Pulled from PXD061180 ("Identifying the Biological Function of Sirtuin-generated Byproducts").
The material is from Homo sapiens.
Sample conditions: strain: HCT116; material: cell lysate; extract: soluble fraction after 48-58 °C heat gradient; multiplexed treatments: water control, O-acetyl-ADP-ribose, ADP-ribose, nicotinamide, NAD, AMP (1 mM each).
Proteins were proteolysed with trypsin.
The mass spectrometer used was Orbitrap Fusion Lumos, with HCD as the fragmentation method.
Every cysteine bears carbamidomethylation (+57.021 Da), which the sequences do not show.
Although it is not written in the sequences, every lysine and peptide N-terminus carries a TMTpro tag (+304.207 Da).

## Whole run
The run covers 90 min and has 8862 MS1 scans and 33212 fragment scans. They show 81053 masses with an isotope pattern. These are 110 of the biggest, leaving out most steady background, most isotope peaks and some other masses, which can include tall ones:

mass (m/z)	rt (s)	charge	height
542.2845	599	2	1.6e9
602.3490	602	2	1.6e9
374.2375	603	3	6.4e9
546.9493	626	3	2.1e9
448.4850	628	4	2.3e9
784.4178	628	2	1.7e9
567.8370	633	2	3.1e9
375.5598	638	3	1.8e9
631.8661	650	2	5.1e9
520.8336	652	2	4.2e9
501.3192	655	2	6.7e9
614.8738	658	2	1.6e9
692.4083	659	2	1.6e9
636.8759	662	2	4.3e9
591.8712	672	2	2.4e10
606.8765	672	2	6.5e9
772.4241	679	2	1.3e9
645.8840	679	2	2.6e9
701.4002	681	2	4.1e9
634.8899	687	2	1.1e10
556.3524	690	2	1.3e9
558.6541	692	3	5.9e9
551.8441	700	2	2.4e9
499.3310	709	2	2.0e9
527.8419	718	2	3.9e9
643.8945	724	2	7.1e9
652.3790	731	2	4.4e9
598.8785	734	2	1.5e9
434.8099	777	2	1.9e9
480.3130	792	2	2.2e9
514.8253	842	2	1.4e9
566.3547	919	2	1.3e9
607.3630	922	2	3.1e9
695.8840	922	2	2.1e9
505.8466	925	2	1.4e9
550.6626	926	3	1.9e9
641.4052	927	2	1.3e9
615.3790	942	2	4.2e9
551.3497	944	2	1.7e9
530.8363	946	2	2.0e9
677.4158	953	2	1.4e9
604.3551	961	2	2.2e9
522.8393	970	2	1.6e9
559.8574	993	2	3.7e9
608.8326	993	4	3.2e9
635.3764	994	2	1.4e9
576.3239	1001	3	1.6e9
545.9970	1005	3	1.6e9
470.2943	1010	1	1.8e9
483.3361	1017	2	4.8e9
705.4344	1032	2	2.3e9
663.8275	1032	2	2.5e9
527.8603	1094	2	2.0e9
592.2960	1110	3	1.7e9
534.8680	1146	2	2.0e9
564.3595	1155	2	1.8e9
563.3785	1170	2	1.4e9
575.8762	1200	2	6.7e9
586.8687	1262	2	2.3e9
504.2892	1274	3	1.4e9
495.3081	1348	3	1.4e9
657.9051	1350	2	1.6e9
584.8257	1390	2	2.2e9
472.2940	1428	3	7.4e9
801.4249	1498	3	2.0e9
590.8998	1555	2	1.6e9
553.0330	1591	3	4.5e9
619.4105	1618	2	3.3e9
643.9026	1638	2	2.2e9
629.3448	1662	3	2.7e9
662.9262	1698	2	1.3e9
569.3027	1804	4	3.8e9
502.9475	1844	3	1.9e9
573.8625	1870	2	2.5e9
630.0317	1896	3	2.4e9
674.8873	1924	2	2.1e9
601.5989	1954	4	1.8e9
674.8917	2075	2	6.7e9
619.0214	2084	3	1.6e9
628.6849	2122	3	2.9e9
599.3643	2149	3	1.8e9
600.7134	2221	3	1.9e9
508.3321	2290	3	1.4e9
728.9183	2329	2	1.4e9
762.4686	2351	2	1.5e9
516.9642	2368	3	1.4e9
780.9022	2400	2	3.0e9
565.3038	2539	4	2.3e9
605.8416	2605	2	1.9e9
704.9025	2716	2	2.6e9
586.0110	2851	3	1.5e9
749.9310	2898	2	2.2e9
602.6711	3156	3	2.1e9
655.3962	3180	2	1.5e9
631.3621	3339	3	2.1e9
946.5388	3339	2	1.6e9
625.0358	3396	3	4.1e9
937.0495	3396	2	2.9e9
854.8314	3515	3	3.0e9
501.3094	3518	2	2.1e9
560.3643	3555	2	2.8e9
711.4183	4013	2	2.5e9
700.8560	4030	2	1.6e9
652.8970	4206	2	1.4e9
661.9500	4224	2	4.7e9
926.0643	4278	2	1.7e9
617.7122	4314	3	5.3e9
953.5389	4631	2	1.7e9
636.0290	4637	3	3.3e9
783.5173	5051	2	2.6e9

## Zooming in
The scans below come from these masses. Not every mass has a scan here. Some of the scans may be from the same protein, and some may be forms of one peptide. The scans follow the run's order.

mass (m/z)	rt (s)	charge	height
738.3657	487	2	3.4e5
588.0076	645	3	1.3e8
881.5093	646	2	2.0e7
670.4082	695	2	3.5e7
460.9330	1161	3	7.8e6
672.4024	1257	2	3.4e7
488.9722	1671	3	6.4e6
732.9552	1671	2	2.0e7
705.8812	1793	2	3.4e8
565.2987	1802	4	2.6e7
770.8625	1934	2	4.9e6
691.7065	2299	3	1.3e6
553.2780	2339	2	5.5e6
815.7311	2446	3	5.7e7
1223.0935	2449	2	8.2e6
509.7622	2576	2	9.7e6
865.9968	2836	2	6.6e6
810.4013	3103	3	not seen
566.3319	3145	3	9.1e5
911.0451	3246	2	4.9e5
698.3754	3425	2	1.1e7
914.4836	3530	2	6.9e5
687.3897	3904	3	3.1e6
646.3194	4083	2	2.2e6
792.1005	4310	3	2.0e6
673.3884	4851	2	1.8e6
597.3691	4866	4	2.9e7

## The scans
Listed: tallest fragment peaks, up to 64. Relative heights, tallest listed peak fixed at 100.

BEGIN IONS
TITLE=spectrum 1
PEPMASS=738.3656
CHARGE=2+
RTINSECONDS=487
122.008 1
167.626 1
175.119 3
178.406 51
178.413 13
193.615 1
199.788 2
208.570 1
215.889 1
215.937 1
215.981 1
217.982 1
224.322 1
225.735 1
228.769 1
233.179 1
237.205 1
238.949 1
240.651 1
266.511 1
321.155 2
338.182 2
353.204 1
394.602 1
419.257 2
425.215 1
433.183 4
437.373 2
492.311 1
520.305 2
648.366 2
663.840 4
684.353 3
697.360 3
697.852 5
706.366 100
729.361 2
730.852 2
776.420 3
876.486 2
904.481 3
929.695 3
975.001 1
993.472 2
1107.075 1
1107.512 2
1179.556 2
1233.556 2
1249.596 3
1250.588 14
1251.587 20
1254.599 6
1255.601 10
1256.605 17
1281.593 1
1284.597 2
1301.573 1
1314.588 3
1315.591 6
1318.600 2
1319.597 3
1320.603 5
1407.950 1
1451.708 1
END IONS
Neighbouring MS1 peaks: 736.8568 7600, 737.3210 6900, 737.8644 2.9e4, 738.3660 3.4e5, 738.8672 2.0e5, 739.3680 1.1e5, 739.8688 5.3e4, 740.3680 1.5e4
Explained peaks: 175.119 y1, 338.182 y2, 425.215 y3, 419.257 b1, 520.305 b2, 648.366 b3, 776.420 b4, 904.481 b5, 321.155 y2-NH3, 993.472 y8-CH4SO, 492.311 a2, 876.486 a5, 706.366 precursor-CH4SO^2+, 729.361 precursor-H2O^2+
Leading candidate: NTQQQM[+15.9949]SYR [0.90]
From: BRISC complex subunit Abraxas 2 (ABRAXAS2, Q15018)

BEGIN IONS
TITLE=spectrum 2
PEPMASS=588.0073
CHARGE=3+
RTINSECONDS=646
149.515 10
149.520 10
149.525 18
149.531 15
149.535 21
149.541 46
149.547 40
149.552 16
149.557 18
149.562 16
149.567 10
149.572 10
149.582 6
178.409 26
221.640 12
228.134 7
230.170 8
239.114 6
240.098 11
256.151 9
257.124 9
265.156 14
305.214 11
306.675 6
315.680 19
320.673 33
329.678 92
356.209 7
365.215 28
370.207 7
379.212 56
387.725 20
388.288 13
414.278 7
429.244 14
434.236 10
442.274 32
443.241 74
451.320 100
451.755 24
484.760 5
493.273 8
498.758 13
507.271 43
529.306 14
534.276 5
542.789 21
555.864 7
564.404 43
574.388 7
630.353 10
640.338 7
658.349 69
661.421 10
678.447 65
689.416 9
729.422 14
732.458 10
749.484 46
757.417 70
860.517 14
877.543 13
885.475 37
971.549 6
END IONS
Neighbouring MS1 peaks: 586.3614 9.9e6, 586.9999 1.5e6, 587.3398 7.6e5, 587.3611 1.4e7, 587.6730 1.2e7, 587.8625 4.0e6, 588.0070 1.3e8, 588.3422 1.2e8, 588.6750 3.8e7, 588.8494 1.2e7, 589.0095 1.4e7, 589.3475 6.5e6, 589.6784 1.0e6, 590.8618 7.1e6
Explained peaks: 451.320 y1, 564.404 y2, 678.447 y3, 749.484 y4, 877.543 y5, 442.274 b1, 221.640 b1^2+, 529.306 b2, 265.156 b2^2+, 658.349 b3, 329.678 b3^2+, 757.417 b4, 379.212 b4^2+, 885.475 b5, 443.241 b5^2+, 507.271 b6^2+, 542.789 b7^2+, 661.421 y3-NH3, 732.458 y4-NH3, 860.517 y5-NH3, 256.151 b2-H2O^2+, 640.338 b3-H2O, 320.673 b3-H2O^2+, 370.207 b4-H2O^2+, 434.236 b5-H2O^2+, 498.758 b6-NH3^2+, 534.276 b7-NH3^2+, 414.278 a1, 630.353 a3, 729.422 a4, 228.134 internal-VQ, 257.124 internal-QQ, 305.214 intact tag
Leading candidate: HSEVQQANLK [0.99]
From: Coatomer subunit beta' (COPB2, P35606)

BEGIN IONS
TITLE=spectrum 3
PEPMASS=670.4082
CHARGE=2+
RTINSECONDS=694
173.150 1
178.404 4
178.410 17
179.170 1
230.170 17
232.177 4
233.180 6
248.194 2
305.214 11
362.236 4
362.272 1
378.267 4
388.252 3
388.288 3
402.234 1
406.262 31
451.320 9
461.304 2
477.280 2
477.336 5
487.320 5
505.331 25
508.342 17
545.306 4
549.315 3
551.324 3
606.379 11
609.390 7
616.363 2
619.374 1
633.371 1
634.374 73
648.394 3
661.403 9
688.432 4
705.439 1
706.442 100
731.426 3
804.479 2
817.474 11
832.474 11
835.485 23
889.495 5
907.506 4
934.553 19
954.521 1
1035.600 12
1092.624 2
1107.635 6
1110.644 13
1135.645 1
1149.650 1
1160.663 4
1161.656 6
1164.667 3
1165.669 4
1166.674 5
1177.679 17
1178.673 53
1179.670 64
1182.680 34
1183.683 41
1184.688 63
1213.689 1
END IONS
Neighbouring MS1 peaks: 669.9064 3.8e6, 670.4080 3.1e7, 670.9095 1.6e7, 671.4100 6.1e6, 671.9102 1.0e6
Explained peaks: 451.320 y1, 508.342 y2, 609.390 y3, 706.442 y4, 835.485 y5, 934.553 y6, 406.262 b1, 505.331 b2, 634.374 b3, 731.426 b4, 832.474 b5, 889.495 b6, 688.432 y4-H2O, 817.474 y5-H2O, 487.320 b2-H2O, 616.363 b3-H2O, 378.267 a1, 477.336 a2, 606.379 a3, 804.479 a5, 661.403 precursor-H2O^2+, 305.214 intact tag
Leading candidate: TVEPTGK [0.99]
From: RNA-binding protein RO60 (RO60, P10155)

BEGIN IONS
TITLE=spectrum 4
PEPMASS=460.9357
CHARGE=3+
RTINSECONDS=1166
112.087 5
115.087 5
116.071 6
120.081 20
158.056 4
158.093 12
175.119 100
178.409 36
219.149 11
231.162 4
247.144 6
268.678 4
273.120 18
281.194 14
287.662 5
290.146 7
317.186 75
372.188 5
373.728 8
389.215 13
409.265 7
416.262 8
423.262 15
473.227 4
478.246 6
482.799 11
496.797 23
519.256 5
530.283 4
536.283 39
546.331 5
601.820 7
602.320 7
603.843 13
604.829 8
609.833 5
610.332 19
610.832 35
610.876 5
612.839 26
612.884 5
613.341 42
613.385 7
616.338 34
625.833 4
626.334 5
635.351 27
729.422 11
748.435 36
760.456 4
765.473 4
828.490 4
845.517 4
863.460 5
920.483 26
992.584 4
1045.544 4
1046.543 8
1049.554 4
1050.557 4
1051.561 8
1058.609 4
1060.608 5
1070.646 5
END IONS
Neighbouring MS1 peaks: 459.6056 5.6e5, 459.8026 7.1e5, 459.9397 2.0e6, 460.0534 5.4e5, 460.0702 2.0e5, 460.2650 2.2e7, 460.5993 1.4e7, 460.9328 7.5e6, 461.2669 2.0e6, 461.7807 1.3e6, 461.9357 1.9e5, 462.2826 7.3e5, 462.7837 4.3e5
Explained peaks: 175.119 y1, 290.146 y2, 389.215 y3, 536.283 y4, 635.351 y5, 748.435 y6, 863.460 y7, 920.483 y8, 231.162 b1^2+, 317.186 b3^2+, 373.728 b4^2+, 845.517 b5, 423.262 b5^2+, 992.584 b6, 496.797 b6^2+, 546.331 b7^2+, 603.843 b8^2+, 158.093 y1-NH3, 273.120 y2-NH3, 372.188 y3-NH3, 519.256 y4-NH3, 616.338 b3-NH3, 729.422 b4-NH3, 828.490 b5-NH3, 219.149 internal-VF-CO, 247.144 internal-VF, 112.087 Imm-R-NH3, 120.081 Imm-F
Leading candidate: RGDIVFVDR [0.99]
From: Serine palmitoyltransferase 1 (SPTLC1, O15269)

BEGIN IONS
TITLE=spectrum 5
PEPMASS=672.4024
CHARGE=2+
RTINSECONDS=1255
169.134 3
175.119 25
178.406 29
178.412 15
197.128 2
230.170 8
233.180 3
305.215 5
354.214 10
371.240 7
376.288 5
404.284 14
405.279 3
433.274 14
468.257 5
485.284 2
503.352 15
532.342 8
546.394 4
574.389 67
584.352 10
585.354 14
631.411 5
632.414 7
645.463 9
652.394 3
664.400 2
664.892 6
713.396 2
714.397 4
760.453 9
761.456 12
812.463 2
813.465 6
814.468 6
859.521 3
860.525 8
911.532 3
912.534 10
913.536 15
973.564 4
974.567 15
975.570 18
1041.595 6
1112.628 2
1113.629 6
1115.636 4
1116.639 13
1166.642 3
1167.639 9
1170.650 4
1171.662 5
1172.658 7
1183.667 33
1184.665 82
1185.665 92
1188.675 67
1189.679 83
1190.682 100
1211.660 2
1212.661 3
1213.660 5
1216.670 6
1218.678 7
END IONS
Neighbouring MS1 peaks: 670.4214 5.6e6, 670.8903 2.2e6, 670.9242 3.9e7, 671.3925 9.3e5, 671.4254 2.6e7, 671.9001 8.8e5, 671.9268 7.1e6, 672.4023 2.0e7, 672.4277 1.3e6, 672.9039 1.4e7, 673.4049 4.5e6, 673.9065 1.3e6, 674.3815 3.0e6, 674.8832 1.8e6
Explained peaks: 175.119 y1, 371.240 y3, 485.284 y4, 584.352 y5, 713.396 y6, 812.463 y7, 911.532 y8, 433.274 b1, 532.342 b2, 631.411 b3, 760.453 b4, 859.521 b5, 973.564 b6, 354.214 y3-NH3, 468.257 y4-NH3, 405.279 a1, 305.215 intact tag
Leading candidate: QVVEVNPVR [0.90]
From: Prostaglandin E synthase 2 (PTGES2, Q9H7Z7)

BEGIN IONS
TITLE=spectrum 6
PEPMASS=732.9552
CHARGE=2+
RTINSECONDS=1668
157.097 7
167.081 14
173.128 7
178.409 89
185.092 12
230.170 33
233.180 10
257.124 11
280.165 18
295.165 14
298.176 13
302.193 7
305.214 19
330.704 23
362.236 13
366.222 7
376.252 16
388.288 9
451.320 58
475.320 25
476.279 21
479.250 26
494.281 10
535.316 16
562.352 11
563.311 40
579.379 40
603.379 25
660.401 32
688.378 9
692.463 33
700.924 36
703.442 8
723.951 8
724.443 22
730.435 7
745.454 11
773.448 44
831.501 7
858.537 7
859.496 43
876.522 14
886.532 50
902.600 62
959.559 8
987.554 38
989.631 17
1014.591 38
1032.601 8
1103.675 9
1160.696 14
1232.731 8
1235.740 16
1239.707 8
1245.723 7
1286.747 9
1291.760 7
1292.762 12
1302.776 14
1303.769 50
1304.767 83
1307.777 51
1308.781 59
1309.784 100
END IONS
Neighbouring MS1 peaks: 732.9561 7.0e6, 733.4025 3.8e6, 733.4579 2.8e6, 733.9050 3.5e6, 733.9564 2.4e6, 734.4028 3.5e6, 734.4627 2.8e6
Explained peaks: 451.320 y1, 579.379 y2, 692.463 y3, 902.600 y5, 989.631 y6, 1103.675 y7, 362.236 b1, 476.279 b2, 563.311 b3, 773.448 b5, 886.532 b6, 1014.591 b7, 562.352 y2-NH3, 535.316 a3, 745.454 a5, 858.537 a6, 723.951 precursor-H2O^2+, 724.443 precursor-NH3^2+, 280.165 internal-SPL-H2O, 298.176 internal-SPL, 305.214 intact tag
Leading candidate: GNSPLLQK [0.99]
From: Activating signal cointegrator 1 complex subunit 2 (ASCC2, Q9H1I8)

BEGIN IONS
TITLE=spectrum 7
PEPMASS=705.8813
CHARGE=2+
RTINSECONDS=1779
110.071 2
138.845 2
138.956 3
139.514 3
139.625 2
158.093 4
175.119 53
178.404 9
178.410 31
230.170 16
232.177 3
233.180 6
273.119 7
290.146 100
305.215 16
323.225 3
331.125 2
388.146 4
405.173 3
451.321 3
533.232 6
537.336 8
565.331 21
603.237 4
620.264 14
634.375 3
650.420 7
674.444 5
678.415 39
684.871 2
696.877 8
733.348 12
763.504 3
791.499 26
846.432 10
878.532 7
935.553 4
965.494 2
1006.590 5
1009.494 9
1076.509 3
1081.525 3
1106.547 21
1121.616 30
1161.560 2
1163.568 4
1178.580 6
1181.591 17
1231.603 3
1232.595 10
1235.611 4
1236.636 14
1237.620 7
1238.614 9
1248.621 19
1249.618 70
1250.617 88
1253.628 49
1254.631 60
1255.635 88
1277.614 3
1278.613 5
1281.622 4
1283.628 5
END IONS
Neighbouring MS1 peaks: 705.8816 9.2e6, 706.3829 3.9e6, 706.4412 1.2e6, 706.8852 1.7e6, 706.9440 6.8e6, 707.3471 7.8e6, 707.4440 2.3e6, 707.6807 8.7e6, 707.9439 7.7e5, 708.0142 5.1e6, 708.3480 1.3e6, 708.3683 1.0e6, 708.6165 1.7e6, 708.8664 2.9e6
Explained peaks: 175.119 y1, 290.146 y2, 405.173 y3, 533.232 y5, 620.264 y6, 733.348 y7, 846.432 y8, 1009.494 y9, 565.331 b2, 678.415 b3, 791.499 b4, 878.532 b5, 935.553 b6, 1006.590 b7, 1121.616 b8, 1236.636 b9, 158.093 y1-NH3, 273.119 y2-NH3, 388.146 y3-NH3, 603.237 y6-NH3, 537.336 a2, 650.420 a3, 763.504 a4, 696.877 precursor-H2O^2+, 331.125 internal-SGAD, 305.215 intact tag
Leading candidate: PYLISGADDR [0.99]
From: Coatomer subunit beta' (COPB2, P35606)

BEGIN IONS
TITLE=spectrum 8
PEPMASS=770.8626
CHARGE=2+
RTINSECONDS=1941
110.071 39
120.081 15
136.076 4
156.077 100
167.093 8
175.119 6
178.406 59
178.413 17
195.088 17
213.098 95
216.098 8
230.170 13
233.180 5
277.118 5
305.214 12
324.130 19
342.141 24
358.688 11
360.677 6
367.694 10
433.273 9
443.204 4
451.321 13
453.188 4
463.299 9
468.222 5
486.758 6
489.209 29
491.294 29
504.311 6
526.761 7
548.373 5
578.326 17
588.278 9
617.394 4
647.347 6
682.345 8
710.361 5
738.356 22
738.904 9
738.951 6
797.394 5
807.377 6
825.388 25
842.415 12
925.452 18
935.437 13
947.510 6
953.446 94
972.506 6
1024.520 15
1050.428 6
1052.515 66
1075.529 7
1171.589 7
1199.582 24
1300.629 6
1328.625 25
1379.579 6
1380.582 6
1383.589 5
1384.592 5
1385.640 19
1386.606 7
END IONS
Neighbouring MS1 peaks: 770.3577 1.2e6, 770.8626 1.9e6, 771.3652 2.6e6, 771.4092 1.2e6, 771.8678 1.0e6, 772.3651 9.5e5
Explained peaks: 156.077 y1, 213.098 y2, 342.141 y3, 489.209 y4, 588.278 y5, 1050.428 y9, 491.294 b1, 578.326 b2, 738.356 b3, 825.388 b4, 953.446 b5, 1052.515 b6, 1199.582 b7, 1328.625 b8, 1385.640 b9, 195.088 y2-H2O, 324.130 y3-H2O, 807.377 b4-H2O, 935.437 b5-H2O, 463.299 a1, 710.361 a3, 797.394 a4, 925.452 a5, 1024.520 a6, 1171.589 a7, 1300.629 a8, 216.098 internal-SQ, 277.118 internal-FE, 110.071 Imm-H, 120.081 Imm-F, 305.214 intact tag
Leading candidate: WSCSQVFEGH [0.99]
From: Coatomer subunit beta' (COPB2, P35606)

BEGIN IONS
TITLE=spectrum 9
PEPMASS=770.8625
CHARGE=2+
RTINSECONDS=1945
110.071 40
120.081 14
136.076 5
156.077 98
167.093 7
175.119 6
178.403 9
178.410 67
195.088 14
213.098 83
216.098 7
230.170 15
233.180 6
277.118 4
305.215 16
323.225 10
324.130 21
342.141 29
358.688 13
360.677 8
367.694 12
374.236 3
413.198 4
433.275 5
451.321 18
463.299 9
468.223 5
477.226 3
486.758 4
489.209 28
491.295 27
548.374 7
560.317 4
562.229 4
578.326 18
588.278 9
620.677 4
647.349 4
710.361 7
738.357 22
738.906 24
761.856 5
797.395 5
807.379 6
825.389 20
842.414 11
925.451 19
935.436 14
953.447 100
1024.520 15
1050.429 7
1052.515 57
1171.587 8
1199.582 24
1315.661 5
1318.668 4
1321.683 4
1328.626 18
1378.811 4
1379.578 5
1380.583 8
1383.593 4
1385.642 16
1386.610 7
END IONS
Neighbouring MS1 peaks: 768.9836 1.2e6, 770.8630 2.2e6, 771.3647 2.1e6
The same precursor as scan 8 and at about the same time. Recurring here: that scan's b8, b9, y1, y2, y3, y4, y5 and y9.
Explained peaks: 156.077 y1, 213.098 y2, 342.141 y3, 489.209 y4, 588.278 y5, 1050.429 y9, 491.295 b1, 578.326 b2, 738.357 b3, 825.389 b4, 953.447 b5, 1052.515 b6, 1199.582 b7, 1328.626 b8, 1385.642 b9, 195.088 y2-H2O, 324.130 y3-H2O, 560.317 b2-H2O, 807.379 b4-H2O, 935.436 b5-H2O, 463.299 a1, 710.361 a3, 797.395 a4, 925.451 a5, 1024.520 a6, 1171.587 a7, 761.856 precursor-H2O^2+, 216.098 internal-SQ, 277.118 internal-FE, 110.071 Imm-H, 120.081 Imm-F, 305.215 intact tag
Leading candidate: WSCSQVFEGH [0.99]
From: Coatomer subunit beta' (COPB2, P35606)

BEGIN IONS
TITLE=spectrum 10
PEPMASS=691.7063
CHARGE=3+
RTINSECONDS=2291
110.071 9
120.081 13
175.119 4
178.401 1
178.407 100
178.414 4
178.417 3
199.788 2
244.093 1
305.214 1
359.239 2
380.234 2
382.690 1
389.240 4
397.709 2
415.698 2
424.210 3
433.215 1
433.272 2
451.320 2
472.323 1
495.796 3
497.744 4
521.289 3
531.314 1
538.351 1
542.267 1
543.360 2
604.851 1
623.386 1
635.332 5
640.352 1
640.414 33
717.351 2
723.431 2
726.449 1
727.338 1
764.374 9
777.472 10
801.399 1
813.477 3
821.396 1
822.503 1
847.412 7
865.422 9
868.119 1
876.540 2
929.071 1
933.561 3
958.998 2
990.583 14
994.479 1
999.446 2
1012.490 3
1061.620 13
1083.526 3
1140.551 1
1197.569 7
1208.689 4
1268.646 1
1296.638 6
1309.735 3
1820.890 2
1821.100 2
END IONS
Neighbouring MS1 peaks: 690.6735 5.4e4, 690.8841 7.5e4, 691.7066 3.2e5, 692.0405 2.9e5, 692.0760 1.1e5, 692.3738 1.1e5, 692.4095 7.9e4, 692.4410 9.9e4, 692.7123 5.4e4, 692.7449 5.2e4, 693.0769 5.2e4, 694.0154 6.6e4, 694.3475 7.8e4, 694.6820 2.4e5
Explained peaks: 175.119 y1, 359.239 y3, 472.323 y4, 543.360 y5, 640.414 y6, 777.472 y7, 389.240 y7^2+, 876.540 y8, 933.561 y9, 990.583 y10, 495.796 y10^2+, 1061.620 y11, 531.314 y11^2+, 1208.689 y12, 604.851 y12^2+, 1309.735 y13, 521.289 b2, 635.332 b3, 764.374 b4, 865.422 b5, 1012.490 b6, 1083.526 b7, 1140.551 b8, 1197.569 b9, 1296.638 b10, 717.351 b11^2+, 801.399 b13^2+, 623.386 y6-NH3, 847.412 b5-H2O, 994.479 b6-H2O, 1268.646 a10, 244.093 internal-NE, 110.071 Imm-H, 120.081 Imm-F, 305.214 intact tag
Leading candidate: TDNETFAGGVHPAIALR [0.99]
From: RNA-binding protein RO60 (RO60, P10155)

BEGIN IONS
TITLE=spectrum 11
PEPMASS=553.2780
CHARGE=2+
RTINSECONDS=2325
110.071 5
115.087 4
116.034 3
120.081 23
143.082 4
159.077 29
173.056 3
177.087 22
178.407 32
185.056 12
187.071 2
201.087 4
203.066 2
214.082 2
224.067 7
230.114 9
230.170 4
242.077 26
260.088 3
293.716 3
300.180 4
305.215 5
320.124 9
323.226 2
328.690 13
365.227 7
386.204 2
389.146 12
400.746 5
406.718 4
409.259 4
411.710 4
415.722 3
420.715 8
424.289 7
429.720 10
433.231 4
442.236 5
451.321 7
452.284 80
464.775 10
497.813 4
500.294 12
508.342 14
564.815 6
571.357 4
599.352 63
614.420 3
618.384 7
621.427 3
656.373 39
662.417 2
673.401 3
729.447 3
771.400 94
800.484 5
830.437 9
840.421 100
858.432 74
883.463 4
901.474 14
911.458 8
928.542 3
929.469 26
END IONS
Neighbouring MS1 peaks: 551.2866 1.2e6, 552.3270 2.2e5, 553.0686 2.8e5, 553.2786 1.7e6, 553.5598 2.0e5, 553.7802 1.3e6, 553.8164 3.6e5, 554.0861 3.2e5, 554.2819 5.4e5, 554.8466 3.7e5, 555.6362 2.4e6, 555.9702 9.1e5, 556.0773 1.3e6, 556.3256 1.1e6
Explained peaks: 177.087 y2, 452.284 b1, 599.352 b2, 656.373 b3, 771.400 b4, 858.432 b5, 929.469 b6, 159.077 y2-H2O, 230.114 y3-H2O, 840.421 b5-H2O, 911.458 b6-H2O, 424.289 a1, 571.357 a2, 830.437 a5, 901.474 a6, 115.087 internal-AA-CO, 143.082 internal-AA, 173.056 internal-GD, 185.056 internal-DS-H2O, 203.066 internal-DS, 242.077 internal-GDS-H2O, 260.088 internal-GDS, 320.124 internal-FGD, 120.081 Imm-F, 305.215 intact tag
Leading candidate: FFGDSAAS [0.99]
From: Hypoxia up-regulated protein 1 (HYOU1, Q9Y4L1)

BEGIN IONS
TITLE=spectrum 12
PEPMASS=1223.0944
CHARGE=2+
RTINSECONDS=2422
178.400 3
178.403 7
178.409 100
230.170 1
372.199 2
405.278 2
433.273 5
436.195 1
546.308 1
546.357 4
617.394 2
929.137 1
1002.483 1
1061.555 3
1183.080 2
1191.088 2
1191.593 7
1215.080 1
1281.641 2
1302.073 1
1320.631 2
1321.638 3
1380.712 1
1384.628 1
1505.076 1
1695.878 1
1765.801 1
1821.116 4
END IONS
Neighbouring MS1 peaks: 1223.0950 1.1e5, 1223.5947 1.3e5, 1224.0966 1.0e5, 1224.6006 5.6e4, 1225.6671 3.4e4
Explained peaks: 436.195 y3, 1384.628 y11, 433.273 b1, 546.357 b2, 617.394 b3, 1061.555 b7, 1281.641 b9, 1380.712 b10, 372.199 y3-CH4SO, 1320.631 y11-CH4SO, 405.278 a1, 1191.088 precursor-CH4SO^2+, 1321.638 y11-CH4SO iso1
Leading candidate: QIANSQDGYVWQVTDM[+15.9949]NR [0.90]
From: RNA-binding protein RO60 (RO60, P10155)

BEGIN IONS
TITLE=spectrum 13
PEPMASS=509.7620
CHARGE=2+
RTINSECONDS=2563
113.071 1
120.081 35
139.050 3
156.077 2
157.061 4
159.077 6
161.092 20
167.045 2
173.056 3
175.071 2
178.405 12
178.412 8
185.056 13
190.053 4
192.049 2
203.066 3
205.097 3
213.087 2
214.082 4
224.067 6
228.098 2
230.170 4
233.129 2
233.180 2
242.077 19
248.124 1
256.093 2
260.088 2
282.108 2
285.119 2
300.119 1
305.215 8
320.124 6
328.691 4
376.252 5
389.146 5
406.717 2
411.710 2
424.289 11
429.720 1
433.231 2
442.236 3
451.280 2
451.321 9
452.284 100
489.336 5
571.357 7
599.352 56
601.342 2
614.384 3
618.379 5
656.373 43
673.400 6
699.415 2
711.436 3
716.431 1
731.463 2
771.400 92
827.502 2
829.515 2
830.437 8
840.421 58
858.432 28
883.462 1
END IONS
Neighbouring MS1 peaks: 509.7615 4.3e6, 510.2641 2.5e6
Relative to scan 11, this peptide measures about 87.03 Da lighter. Recurring here: scan 11's b1, b2, b3, b4 and b5.
Explained peaks: 161.092 y2, 248.124 y3, 452.284 b1, 599.352 b2, 656.373 b3, 771.400 b4, 858.432 b5, 840.421 b5-H2O, 424.289 a1, 571.357 a2, 830.437 a5, 159.077 internal-SA, 173.056 internal-GD, 175.071 internal-DS-CO, 185.056 internal-DS-H2O, 203.066 internal-DS, 205.097 internal-FG, 242.077 internal-GDS-H2O, 260.088 internal-GDS, 320.124 internal-FGD, 120.081 Imm-F, 305.215 intact tag
Leading candidate: FFGDSAA [0.90]
From: Hypoxia up-regulated protein 1 (HYOU1, Q9Y4L1)

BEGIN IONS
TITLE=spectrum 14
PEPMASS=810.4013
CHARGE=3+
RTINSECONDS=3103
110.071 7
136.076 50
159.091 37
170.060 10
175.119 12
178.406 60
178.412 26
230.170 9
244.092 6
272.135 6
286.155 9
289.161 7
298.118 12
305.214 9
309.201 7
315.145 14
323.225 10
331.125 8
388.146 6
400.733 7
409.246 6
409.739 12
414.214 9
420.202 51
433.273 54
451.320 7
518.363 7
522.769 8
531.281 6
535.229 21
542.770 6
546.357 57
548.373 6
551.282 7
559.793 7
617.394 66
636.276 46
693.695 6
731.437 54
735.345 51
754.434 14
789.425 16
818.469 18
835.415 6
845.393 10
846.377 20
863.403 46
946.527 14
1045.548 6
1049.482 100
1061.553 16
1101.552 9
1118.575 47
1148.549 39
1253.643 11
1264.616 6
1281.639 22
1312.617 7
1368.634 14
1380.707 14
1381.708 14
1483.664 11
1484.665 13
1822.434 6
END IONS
Relative to scan 12, this peptide measures about 15.99 Da lighter. Shared peaks include that scan's b1, b2, b3, b7, b9 and b10. Moved by the same mass: scan 12's y3 to 420.202, y11 to 1368.634.
Explained peaks: 175.119 y1, 289.161 y2, 420.202 y3, 535.229 y4, 636.276 y5, 735.345 y6, 863.403 y7, 1049.482 y8, 1148.549 y9, 1368.634 y11, 1483.664 y12, 433.273 b1, 546.357 b2, 617.394 b3, 731.437 b4, 818.469 b5, 946.527 b6, 1061.553 b7, 1118.575 b8, 1281.639 b9, 1380.707 b10, 272.135 y2-NH3, 845.393 y7-H2O, 846.377 y7-NH3, 1101.552 b8-NH3, 1264.616 b9-NH3, 518.363 a2, 1253.643 a9, 244.092 internal-QD, 286.155 internal-VW, 315.145 internal-WQ, 331.125 internal-SQD, 388.146 internal-SQDG, 414.214 internal-VWQ, 136.076 Imm-Y, 159.091 Imm-W, 305.214 intact tag, 1381.708 b10 iso1, 1484.665 y12 iso1
Leading candidate: QIANSQDGYVWQVTDMNR [0.99]
From: RNA-binding protein RO60 (RO60, P10155)

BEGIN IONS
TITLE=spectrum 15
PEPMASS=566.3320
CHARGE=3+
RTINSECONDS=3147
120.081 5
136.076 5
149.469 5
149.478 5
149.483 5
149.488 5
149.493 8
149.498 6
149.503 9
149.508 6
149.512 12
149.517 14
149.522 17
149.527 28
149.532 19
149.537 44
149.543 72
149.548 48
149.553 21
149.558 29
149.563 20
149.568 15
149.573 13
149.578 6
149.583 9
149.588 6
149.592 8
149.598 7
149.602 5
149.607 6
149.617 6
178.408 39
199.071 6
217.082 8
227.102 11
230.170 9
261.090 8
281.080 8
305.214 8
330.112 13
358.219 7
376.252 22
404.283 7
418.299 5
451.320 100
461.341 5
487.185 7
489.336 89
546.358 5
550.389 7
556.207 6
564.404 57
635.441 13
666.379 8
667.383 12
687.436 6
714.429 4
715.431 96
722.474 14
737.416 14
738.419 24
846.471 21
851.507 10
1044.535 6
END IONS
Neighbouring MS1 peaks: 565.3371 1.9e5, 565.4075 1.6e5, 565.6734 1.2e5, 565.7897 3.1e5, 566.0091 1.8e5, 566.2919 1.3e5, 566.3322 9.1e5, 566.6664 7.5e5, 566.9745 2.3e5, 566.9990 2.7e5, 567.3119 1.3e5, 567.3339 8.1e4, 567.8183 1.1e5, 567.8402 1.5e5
Explained peaks: 451.320 y1, 564.404 y2, 635.441 y3, 722.474 y4, 376.252 b1, 489.336 b2, 715.431 b4, 846.471 b5, 1044.535 b7-H2O, 461.341 a2, 687.436 a4, 487.185 internal-PEME, 305.214 intact tag
Leading candidate: AIPEMESAIK [0.99]
From: Activating signal cointegrator 1 complex subunit 2 (ASCC2, Q9H1I8)

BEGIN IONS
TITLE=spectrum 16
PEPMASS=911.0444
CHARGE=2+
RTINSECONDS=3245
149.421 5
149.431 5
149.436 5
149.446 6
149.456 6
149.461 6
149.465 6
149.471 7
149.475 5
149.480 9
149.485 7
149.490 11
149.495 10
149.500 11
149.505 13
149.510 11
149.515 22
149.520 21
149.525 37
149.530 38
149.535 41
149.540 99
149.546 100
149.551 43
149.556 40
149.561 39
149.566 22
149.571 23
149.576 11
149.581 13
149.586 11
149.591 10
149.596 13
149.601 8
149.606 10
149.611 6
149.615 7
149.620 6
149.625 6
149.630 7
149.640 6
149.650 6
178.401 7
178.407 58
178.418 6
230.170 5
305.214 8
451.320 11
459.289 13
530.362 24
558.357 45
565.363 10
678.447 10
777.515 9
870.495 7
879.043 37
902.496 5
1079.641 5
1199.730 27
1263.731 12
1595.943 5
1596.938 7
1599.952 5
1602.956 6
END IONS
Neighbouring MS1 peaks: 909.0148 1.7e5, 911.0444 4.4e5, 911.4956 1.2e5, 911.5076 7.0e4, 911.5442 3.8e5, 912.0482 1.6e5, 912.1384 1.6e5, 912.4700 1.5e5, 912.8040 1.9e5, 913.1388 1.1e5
Explained peaks: 451.320 y1, 565.363 y2, 678.447 y3, 777.515 y4, 1263.731 y8, 459.289 b2, 558.357 b3, 1199.730 y8-CH4SO, 1079.641 b8-CH4SO, 530.362 a3, 879.043 precursor-CH4SO^2+, 305.214 intact tag
Leading candidate: PGVPM[+15.9949]EIVLNK [0.75]
From: Hypoxia up-regulated protein 1 (HYOU1, Q9Y4L1), if the peptide is right

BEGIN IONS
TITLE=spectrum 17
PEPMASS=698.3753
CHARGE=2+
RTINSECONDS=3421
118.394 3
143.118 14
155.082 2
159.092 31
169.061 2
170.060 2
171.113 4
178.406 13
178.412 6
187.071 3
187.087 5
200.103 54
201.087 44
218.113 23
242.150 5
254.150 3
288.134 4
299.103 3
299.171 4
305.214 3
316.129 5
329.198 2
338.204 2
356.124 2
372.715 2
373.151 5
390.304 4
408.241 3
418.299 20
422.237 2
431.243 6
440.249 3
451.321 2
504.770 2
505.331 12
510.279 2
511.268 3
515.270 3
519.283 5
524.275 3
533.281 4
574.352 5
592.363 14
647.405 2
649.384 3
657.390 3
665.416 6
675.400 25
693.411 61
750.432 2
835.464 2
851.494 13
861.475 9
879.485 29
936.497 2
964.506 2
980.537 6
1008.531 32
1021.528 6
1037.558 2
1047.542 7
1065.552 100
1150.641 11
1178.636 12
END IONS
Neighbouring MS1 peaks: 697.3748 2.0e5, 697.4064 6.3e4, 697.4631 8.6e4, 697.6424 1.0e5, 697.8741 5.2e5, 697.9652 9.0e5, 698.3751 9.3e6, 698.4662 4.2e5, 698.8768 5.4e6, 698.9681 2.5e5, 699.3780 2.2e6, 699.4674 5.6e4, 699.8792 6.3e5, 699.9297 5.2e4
Explained peaks: 218.113 y2, 418.299 b1, 505.331 b2, 592.363 b3, 693.411 b4, 879.485 b5, 1008.531 b6, 1065.552 b7, 1178.636 b8, 200.103 y2-H2O, 201.087 y2-NH3, 574.352 b3-H2O, 675.400 b4-H2O, 861.475 b5-H2O, 1047.542 b7-H2O, 390.304 a1, 665.416 a4, 851.494 a5, 980.537 a6, 1037.558 a7, 1150.641 a8, 143.118 internal-GI-CO, 169.061 internal-EG-H2O, 171.113 internal-GI, 187.071 internal-EG, 242.150 internal-IQ, 288.134 internal-TW, 299.171 internal-GIQ, 316.129 internal-WE, 373.151 internal-WEG, 159.092 Imm-W, 305.214 intact tag
Leading candidate: LSSTWEGIQA [0.99]
From: Transaldolase (TALDO1, P37837)

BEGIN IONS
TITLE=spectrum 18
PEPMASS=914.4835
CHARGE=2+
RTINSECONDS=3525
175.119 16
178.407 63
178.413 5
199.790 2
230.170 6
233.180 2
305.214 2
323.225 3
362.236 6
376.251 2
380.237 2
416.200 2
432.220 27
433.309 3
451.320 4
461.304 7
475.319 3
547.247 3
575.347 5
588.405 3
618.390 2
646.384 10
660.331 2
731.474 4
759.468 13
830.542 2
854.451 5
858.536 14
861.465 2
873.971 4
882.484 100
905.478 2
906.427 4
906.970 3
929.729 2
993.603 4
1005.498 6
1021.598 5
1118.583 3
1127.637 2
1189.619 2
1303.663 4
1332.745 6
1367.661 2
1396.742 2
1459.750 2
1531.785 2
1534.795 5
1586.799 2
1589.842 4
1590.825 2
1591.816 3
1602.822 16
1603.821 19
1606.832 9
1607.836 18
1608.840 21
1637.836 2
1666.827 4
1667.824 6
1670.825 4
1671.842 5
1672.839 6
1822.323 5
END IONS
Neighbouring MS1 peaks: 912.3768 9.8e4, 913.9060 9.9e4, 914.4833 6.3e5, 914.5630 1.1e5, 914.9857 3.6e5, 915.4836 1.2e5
Explained peaks: 175.119 y1, 432.220 y4, 547.247 y5, 660.331 y6, 1367.661 y12, 362.236 b1, 461.304 b2, 575.347 b3, 646.384 b4, 759.468 b5, 858.536 b6, 1021.598 b7, 1396.742 b10, 906.427 y8-CH4SO, 1005.498 y9-CH4SO, 1118.583 y10-CH4SO, 1189.619 y11-CH4SO, 1303.663 y12-CH4SO, 1332.745 b10-CH4SO, 1589.842 b13-CH4SO, 433.309 a2, 618.390 a4, 731.474 a5, 830.542 a6, 993.603 a7, 882.484 precursor-CH4SO^2+, 905.478 precursor-H2O^2+, 305.214 intact tag
Leading candidate: GVNAIVYM[+15.9949]IDAADR [0.99]
From: ADP-ribosylation factor-like protein 8B (ARL8B, Q9NVJ2)

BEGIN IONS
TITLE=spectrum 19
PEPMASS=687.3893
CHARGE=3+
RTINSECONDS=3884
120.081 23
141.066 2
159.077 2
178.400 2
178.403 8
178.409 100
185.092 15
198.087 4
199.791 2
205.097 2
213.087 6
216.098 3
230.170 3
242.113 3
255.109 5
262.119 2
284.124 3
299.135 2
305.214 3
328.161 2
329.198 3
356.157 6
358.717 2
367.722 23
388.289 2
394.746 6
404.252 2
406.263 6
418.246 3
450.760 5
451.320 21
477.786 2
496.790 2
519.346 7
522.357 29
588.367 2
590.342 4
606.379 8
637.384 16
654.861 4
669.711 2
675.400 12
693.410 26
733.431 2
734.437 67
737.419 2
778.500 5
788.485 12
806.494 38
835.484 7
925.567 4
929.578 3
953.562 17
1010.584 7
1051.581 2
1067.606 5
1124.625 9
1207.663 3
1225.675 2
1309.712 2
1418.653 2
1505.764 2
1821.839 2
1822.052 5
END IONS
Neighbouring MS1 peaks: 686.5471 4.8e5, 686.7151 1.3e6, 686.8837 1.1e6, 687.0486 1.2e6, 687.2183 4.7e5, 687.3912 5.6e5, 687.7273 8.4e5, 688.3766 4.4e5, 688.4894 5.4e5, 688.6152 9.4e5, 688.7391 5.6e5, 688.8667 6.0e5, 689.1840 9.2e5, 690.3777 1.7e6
Explained peaks: 451.320 y1, 522.357 y2, 637.384 y3, 734.437 y4, 367.722 y4^2+, 835.484 y5, 418.246 y5^2+, 406.263 b1, 519.346 b2, 606.379 b3, 693.410 b4, 806.494 b5, 953.562 b6, 1010.584 b7, 1067.606 b8, 1124.625 b9, 1225.675 b10, 358.717 y4-H2O^2+, 588.367 b3-H2O, 675.400 b4-H2O, 788.485 b5-H2O, 1207.663 b10-H2O, 778.500 a5, 925.567 a6, 141.066 internal-GT-H2O, 159.077 internal-GT, 185.092 internal-PD-CO, 198.087 internal-GGT-H2O, 205.097 internal-FG, 213.087 internal-PD, 216.098 internal-GGT, 262.119 internal-FGG, 284.124 internal-PDA, 120.081 Imm-F, 305.214 intact tag
Leading candidate: TISSLFGGGTTPDAK [0.99]
From: Hypoxia up-regulated protein 1 (HYOU1, Q9Y4L1)

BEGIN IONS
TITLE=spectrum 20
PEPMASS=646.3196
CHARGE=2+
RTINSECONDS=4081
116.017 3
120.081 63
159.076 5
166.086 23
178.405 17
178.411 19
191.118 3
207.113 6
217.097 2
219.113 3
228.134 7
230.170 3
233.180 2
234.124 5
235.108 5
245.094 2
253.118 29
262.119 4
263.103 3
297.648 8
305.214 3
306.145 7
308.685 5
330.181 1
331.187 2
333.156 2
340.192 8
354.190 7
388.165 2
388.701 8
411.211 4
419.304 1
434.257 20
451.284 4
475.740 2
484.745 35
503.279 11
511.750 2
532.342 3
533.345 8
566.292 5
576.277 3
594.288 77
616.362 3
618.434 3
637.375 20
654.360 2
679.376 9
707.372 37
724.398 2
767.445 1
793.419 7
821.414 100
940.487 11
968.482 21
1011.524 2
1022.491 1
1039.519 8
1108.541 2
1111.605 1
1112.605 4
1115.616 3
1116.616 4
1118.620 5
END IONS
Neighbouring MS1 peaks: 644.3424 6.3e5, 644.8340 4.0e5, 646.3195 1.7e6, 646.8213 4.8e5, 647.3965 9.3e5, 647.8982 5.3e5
Explained peaks: 166.086 y1, 253.118 y2, 434.257 b1, 594.288 b2, 707.372 b3, 821.414 b4, 968.482 b5, 1039.519 b6, 235.108 y2-H2O, 306.145 y3-H2O, 576.277 b2-H2O, 1022.491 b6-NH3, 1108.541 b7-H2O, 566.292 a2, 679.376 a3, 793.419 a4, 940.487 a5, 1011.524 a6, 159.076 internal-AS, 191.118 internal-FA-CO, 219.113 internal-FA, 228.134 internal-IN, 234.124 internal-NF-CO, 262.119 internal-NF, 333.156 internal-NFA, 388.165 internal-CIN, 120.081 Imm-F, 305.214 intact tag
Leading candidate: ECINFASF [0.99]
From: Serine palmitoyltransferase 1 (SPTLC1, O15269)

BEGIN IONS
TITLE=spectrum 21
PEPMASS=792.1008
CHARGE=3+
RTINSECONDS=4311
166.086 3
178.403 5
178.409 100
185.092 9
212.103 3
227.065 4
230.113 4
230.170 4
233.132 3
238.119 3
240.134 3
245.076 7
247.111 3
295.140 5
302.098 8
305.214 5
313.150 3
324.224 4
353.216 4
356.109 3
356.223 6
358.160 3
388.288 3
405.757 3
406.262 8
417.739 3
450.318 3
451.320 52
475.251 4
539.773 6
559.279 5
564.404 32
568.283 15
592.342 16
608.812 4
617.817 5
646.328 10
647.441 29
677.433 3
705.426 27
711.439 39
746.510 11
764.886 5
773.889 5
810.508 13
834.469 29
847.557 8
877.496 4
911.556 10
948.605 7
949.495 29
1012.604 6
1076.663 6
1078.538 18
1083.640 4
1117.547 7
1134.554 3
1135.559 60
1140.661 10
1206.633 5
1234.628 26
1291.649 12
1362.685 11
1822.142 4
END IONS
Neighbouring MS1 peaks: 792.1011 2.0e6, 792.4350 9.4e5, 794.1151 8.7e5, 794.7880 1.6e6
Explained peaks: 451.320 y1, 564.404 y2, 711.439 y3, 356.223 y3^2+, 810.508 y4, 405.757 y4^2+, 911.556 y5, 1012.604 y6, 1083.640 y7, 1140.661 y8, 406.262 b1, 592.342 b2, 705.426 b3, 834.469 b4, 949.495 b5, 1078.538 b6, 1135.559 b7, 1234.628 b8, 1291.649 b9, 1362.685 b10, 647.441 y3-CH4SO, 324.224 y3-CH4SO^2+, 746.510 y4-CH4SO, 847.557 y5-CH4SO, 948.605 y6-CH4SO, 1076.663 y8-CH4SO, 1117.547 b7-H2O, 677.433 a3, 1206.633 a8, 212.103 internal-GAT-H2O, 227.065 internal-ED-H2O, 230.113 internal-GAT, 245.076 internal-ED, 247.111 internal-VM[+15.9949], 302.098 internal-DEG, 358.160 internal-LED, 305.214 intact tag
Leading candidate: TWLEDEGVGATTVM[+15.9949]LK [0.99]
From: Hypoxia up-regulated protein 1 (HYOU1, Q9Y4L1)

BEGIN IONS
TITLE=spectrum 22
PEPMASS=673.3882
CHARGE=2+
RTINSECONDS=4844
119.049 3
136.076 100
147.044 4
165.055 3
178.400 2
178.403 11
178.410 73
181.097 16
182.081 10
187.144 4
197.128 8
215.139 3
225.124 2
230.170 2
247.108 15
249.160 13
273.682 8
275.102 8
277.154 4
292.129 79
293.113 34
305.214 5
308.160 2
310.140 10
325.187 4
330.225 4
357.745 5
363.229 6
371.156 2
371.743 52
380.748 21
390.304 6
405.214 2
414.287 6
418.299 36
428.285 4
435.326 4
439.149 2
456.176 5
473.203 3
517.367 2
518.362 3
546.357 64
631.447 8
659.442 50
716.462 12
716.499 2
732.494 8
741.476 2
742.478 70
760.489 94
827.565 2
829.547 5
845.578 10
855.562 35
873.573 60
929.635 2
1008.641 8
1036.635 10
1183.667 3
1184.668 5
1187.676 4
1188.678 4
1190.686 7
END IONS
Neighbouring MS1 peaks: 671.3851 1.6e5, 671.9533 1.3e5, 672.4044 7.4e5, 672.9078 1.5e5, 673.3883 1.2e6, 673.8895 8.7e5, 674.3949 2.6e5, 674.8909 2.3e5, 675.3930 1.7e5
Explained peaks: 182.081 y1, 310.140 y2, 473.203 y3, 418.299 b1, 546.357 b2, 659.442 b3, 760.489 b4, 873.573 b5, 1036.635 b6, 292.129 y2-H2O, 293.113 y2-NH3, 456.176 y3-NH3, 742.478 b4-H2O, 855.562 b5-H2O, 390.304 a1, 518.362 a2, 631.447 a3, 732.494 a4, 845.578 a5, 1008.641 a6, 187.144 internal-LT-CO, 197.128 internal-LT-H2O, 215.139 internal-LT, 249.160 internal-LY-CO, 277.154 internal-LY, 405.214 internal-LYQ, 136.076 Imm-Y, 305.214 intact tag
Leading candidate: LQLTLYQY [0.99]
From: Prostaglandin E synthase 2 (PTGES2, Q9H7Z7)

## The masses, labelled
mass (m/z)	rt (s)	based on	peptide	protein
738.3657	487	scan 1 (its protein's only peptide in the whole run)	NTQQQM[+15.9949]SYR	ABRAXAS2 (rests on one peptide)
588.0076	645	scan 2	HSEVQQANLK	COPB2
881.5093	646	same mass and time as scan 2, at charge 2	HSEVQQANLK	COPB2
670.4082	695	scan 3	TVEPTGK	RO60
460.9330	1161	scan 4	RGDIVFVDR	SPTLC1
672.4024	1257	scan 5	QVVEVNPVR	PTGES2
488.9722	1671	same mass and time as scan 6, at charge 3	GNSPLLQK	ASCC2
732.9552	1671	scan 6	GNSPLLQK	ASCC2
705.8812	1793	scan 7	PYLISGADDR	COPB2
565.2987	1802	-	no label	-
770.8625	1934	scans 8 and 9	WSCSQVFEGH	COPB2
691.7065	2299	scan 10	TDNETFAGGVHPAIALR	RO60
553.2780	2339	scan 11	FFGDSAAS	HYOU1
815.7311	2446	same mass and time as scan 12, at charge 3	QIANSQDGYVWQVTDM[+15.9949]NR	RO60
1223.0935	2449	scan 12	QIANSQDGYVWQVTDM[+15.9949]NR	RO60
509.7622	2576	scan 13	FFGDSAA	HYOU1
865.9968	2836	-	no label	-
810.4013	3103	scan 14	QIANSQDGYVWQVTDMNR	RO60
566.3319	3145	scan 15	AIPEMESAIK	ASCC2
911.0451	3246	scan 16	PGVPM[+15.9949]EIVLNK (uncertain)	HYOU1, if the peptide is right
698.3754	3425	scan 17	LSSTWEGIQA	TALDO1
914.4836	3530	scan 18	GVNAIVYM[+15.9949]IDAADR	ARL8B
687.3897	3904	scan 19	TISSLFGGGTTPDAK	HYOU1
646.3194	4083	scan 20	ECINFASF	SPTLC1
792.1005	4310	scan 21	TWLEDEGVGATTVM[+15.9949]LK	HYOU1
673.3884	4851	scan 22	LQLTLYQY	PTGES2
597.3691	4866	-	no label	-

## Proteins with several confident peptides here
- Scans 2, 7, 8 and 9: 3 peptides of Coatomer subunit beta' (COPB2, P35606). These scans cover residues 132-141, 200-209 and 319-328 of its 906 residues.
- Scans 3, 10, 12 and 14: 3 peptides of RNA-binding protein RO60 (RO60, P10155). These scans cover residues 15-32, 363-369 and 468-484 of its 538 residues.
- Scans 4 and 20: 2 peptides of Serine palmitoyltransferase 1 (SPTLC1, O15269). These scans cover residues 99-106 and 181-189 of its 473 residues.
- Scans 5 and 22: 2 peptides of Prostaglandin E synthase 2 (PTGES2, Q9H7Z7). These scans cover residues 100-107 and 128-136 of its 377 residues.
- Scans 6 and 15: 2 peptides of Activating signal cointegrator 1 complex subunit 2 (ASCC2, Q9H1I8). These scans cover residues 171-178 and 286-295 of its 757 residues.
- Scans 11, 13, 19 and 21: 4 peptides of Hypoxia up-regulated protein 1 (HYOU1, Q9Y4L1). These scans cover residues 80-87, 580-594 and 780-795 of its 999 residues. Scan 16 may belong here too.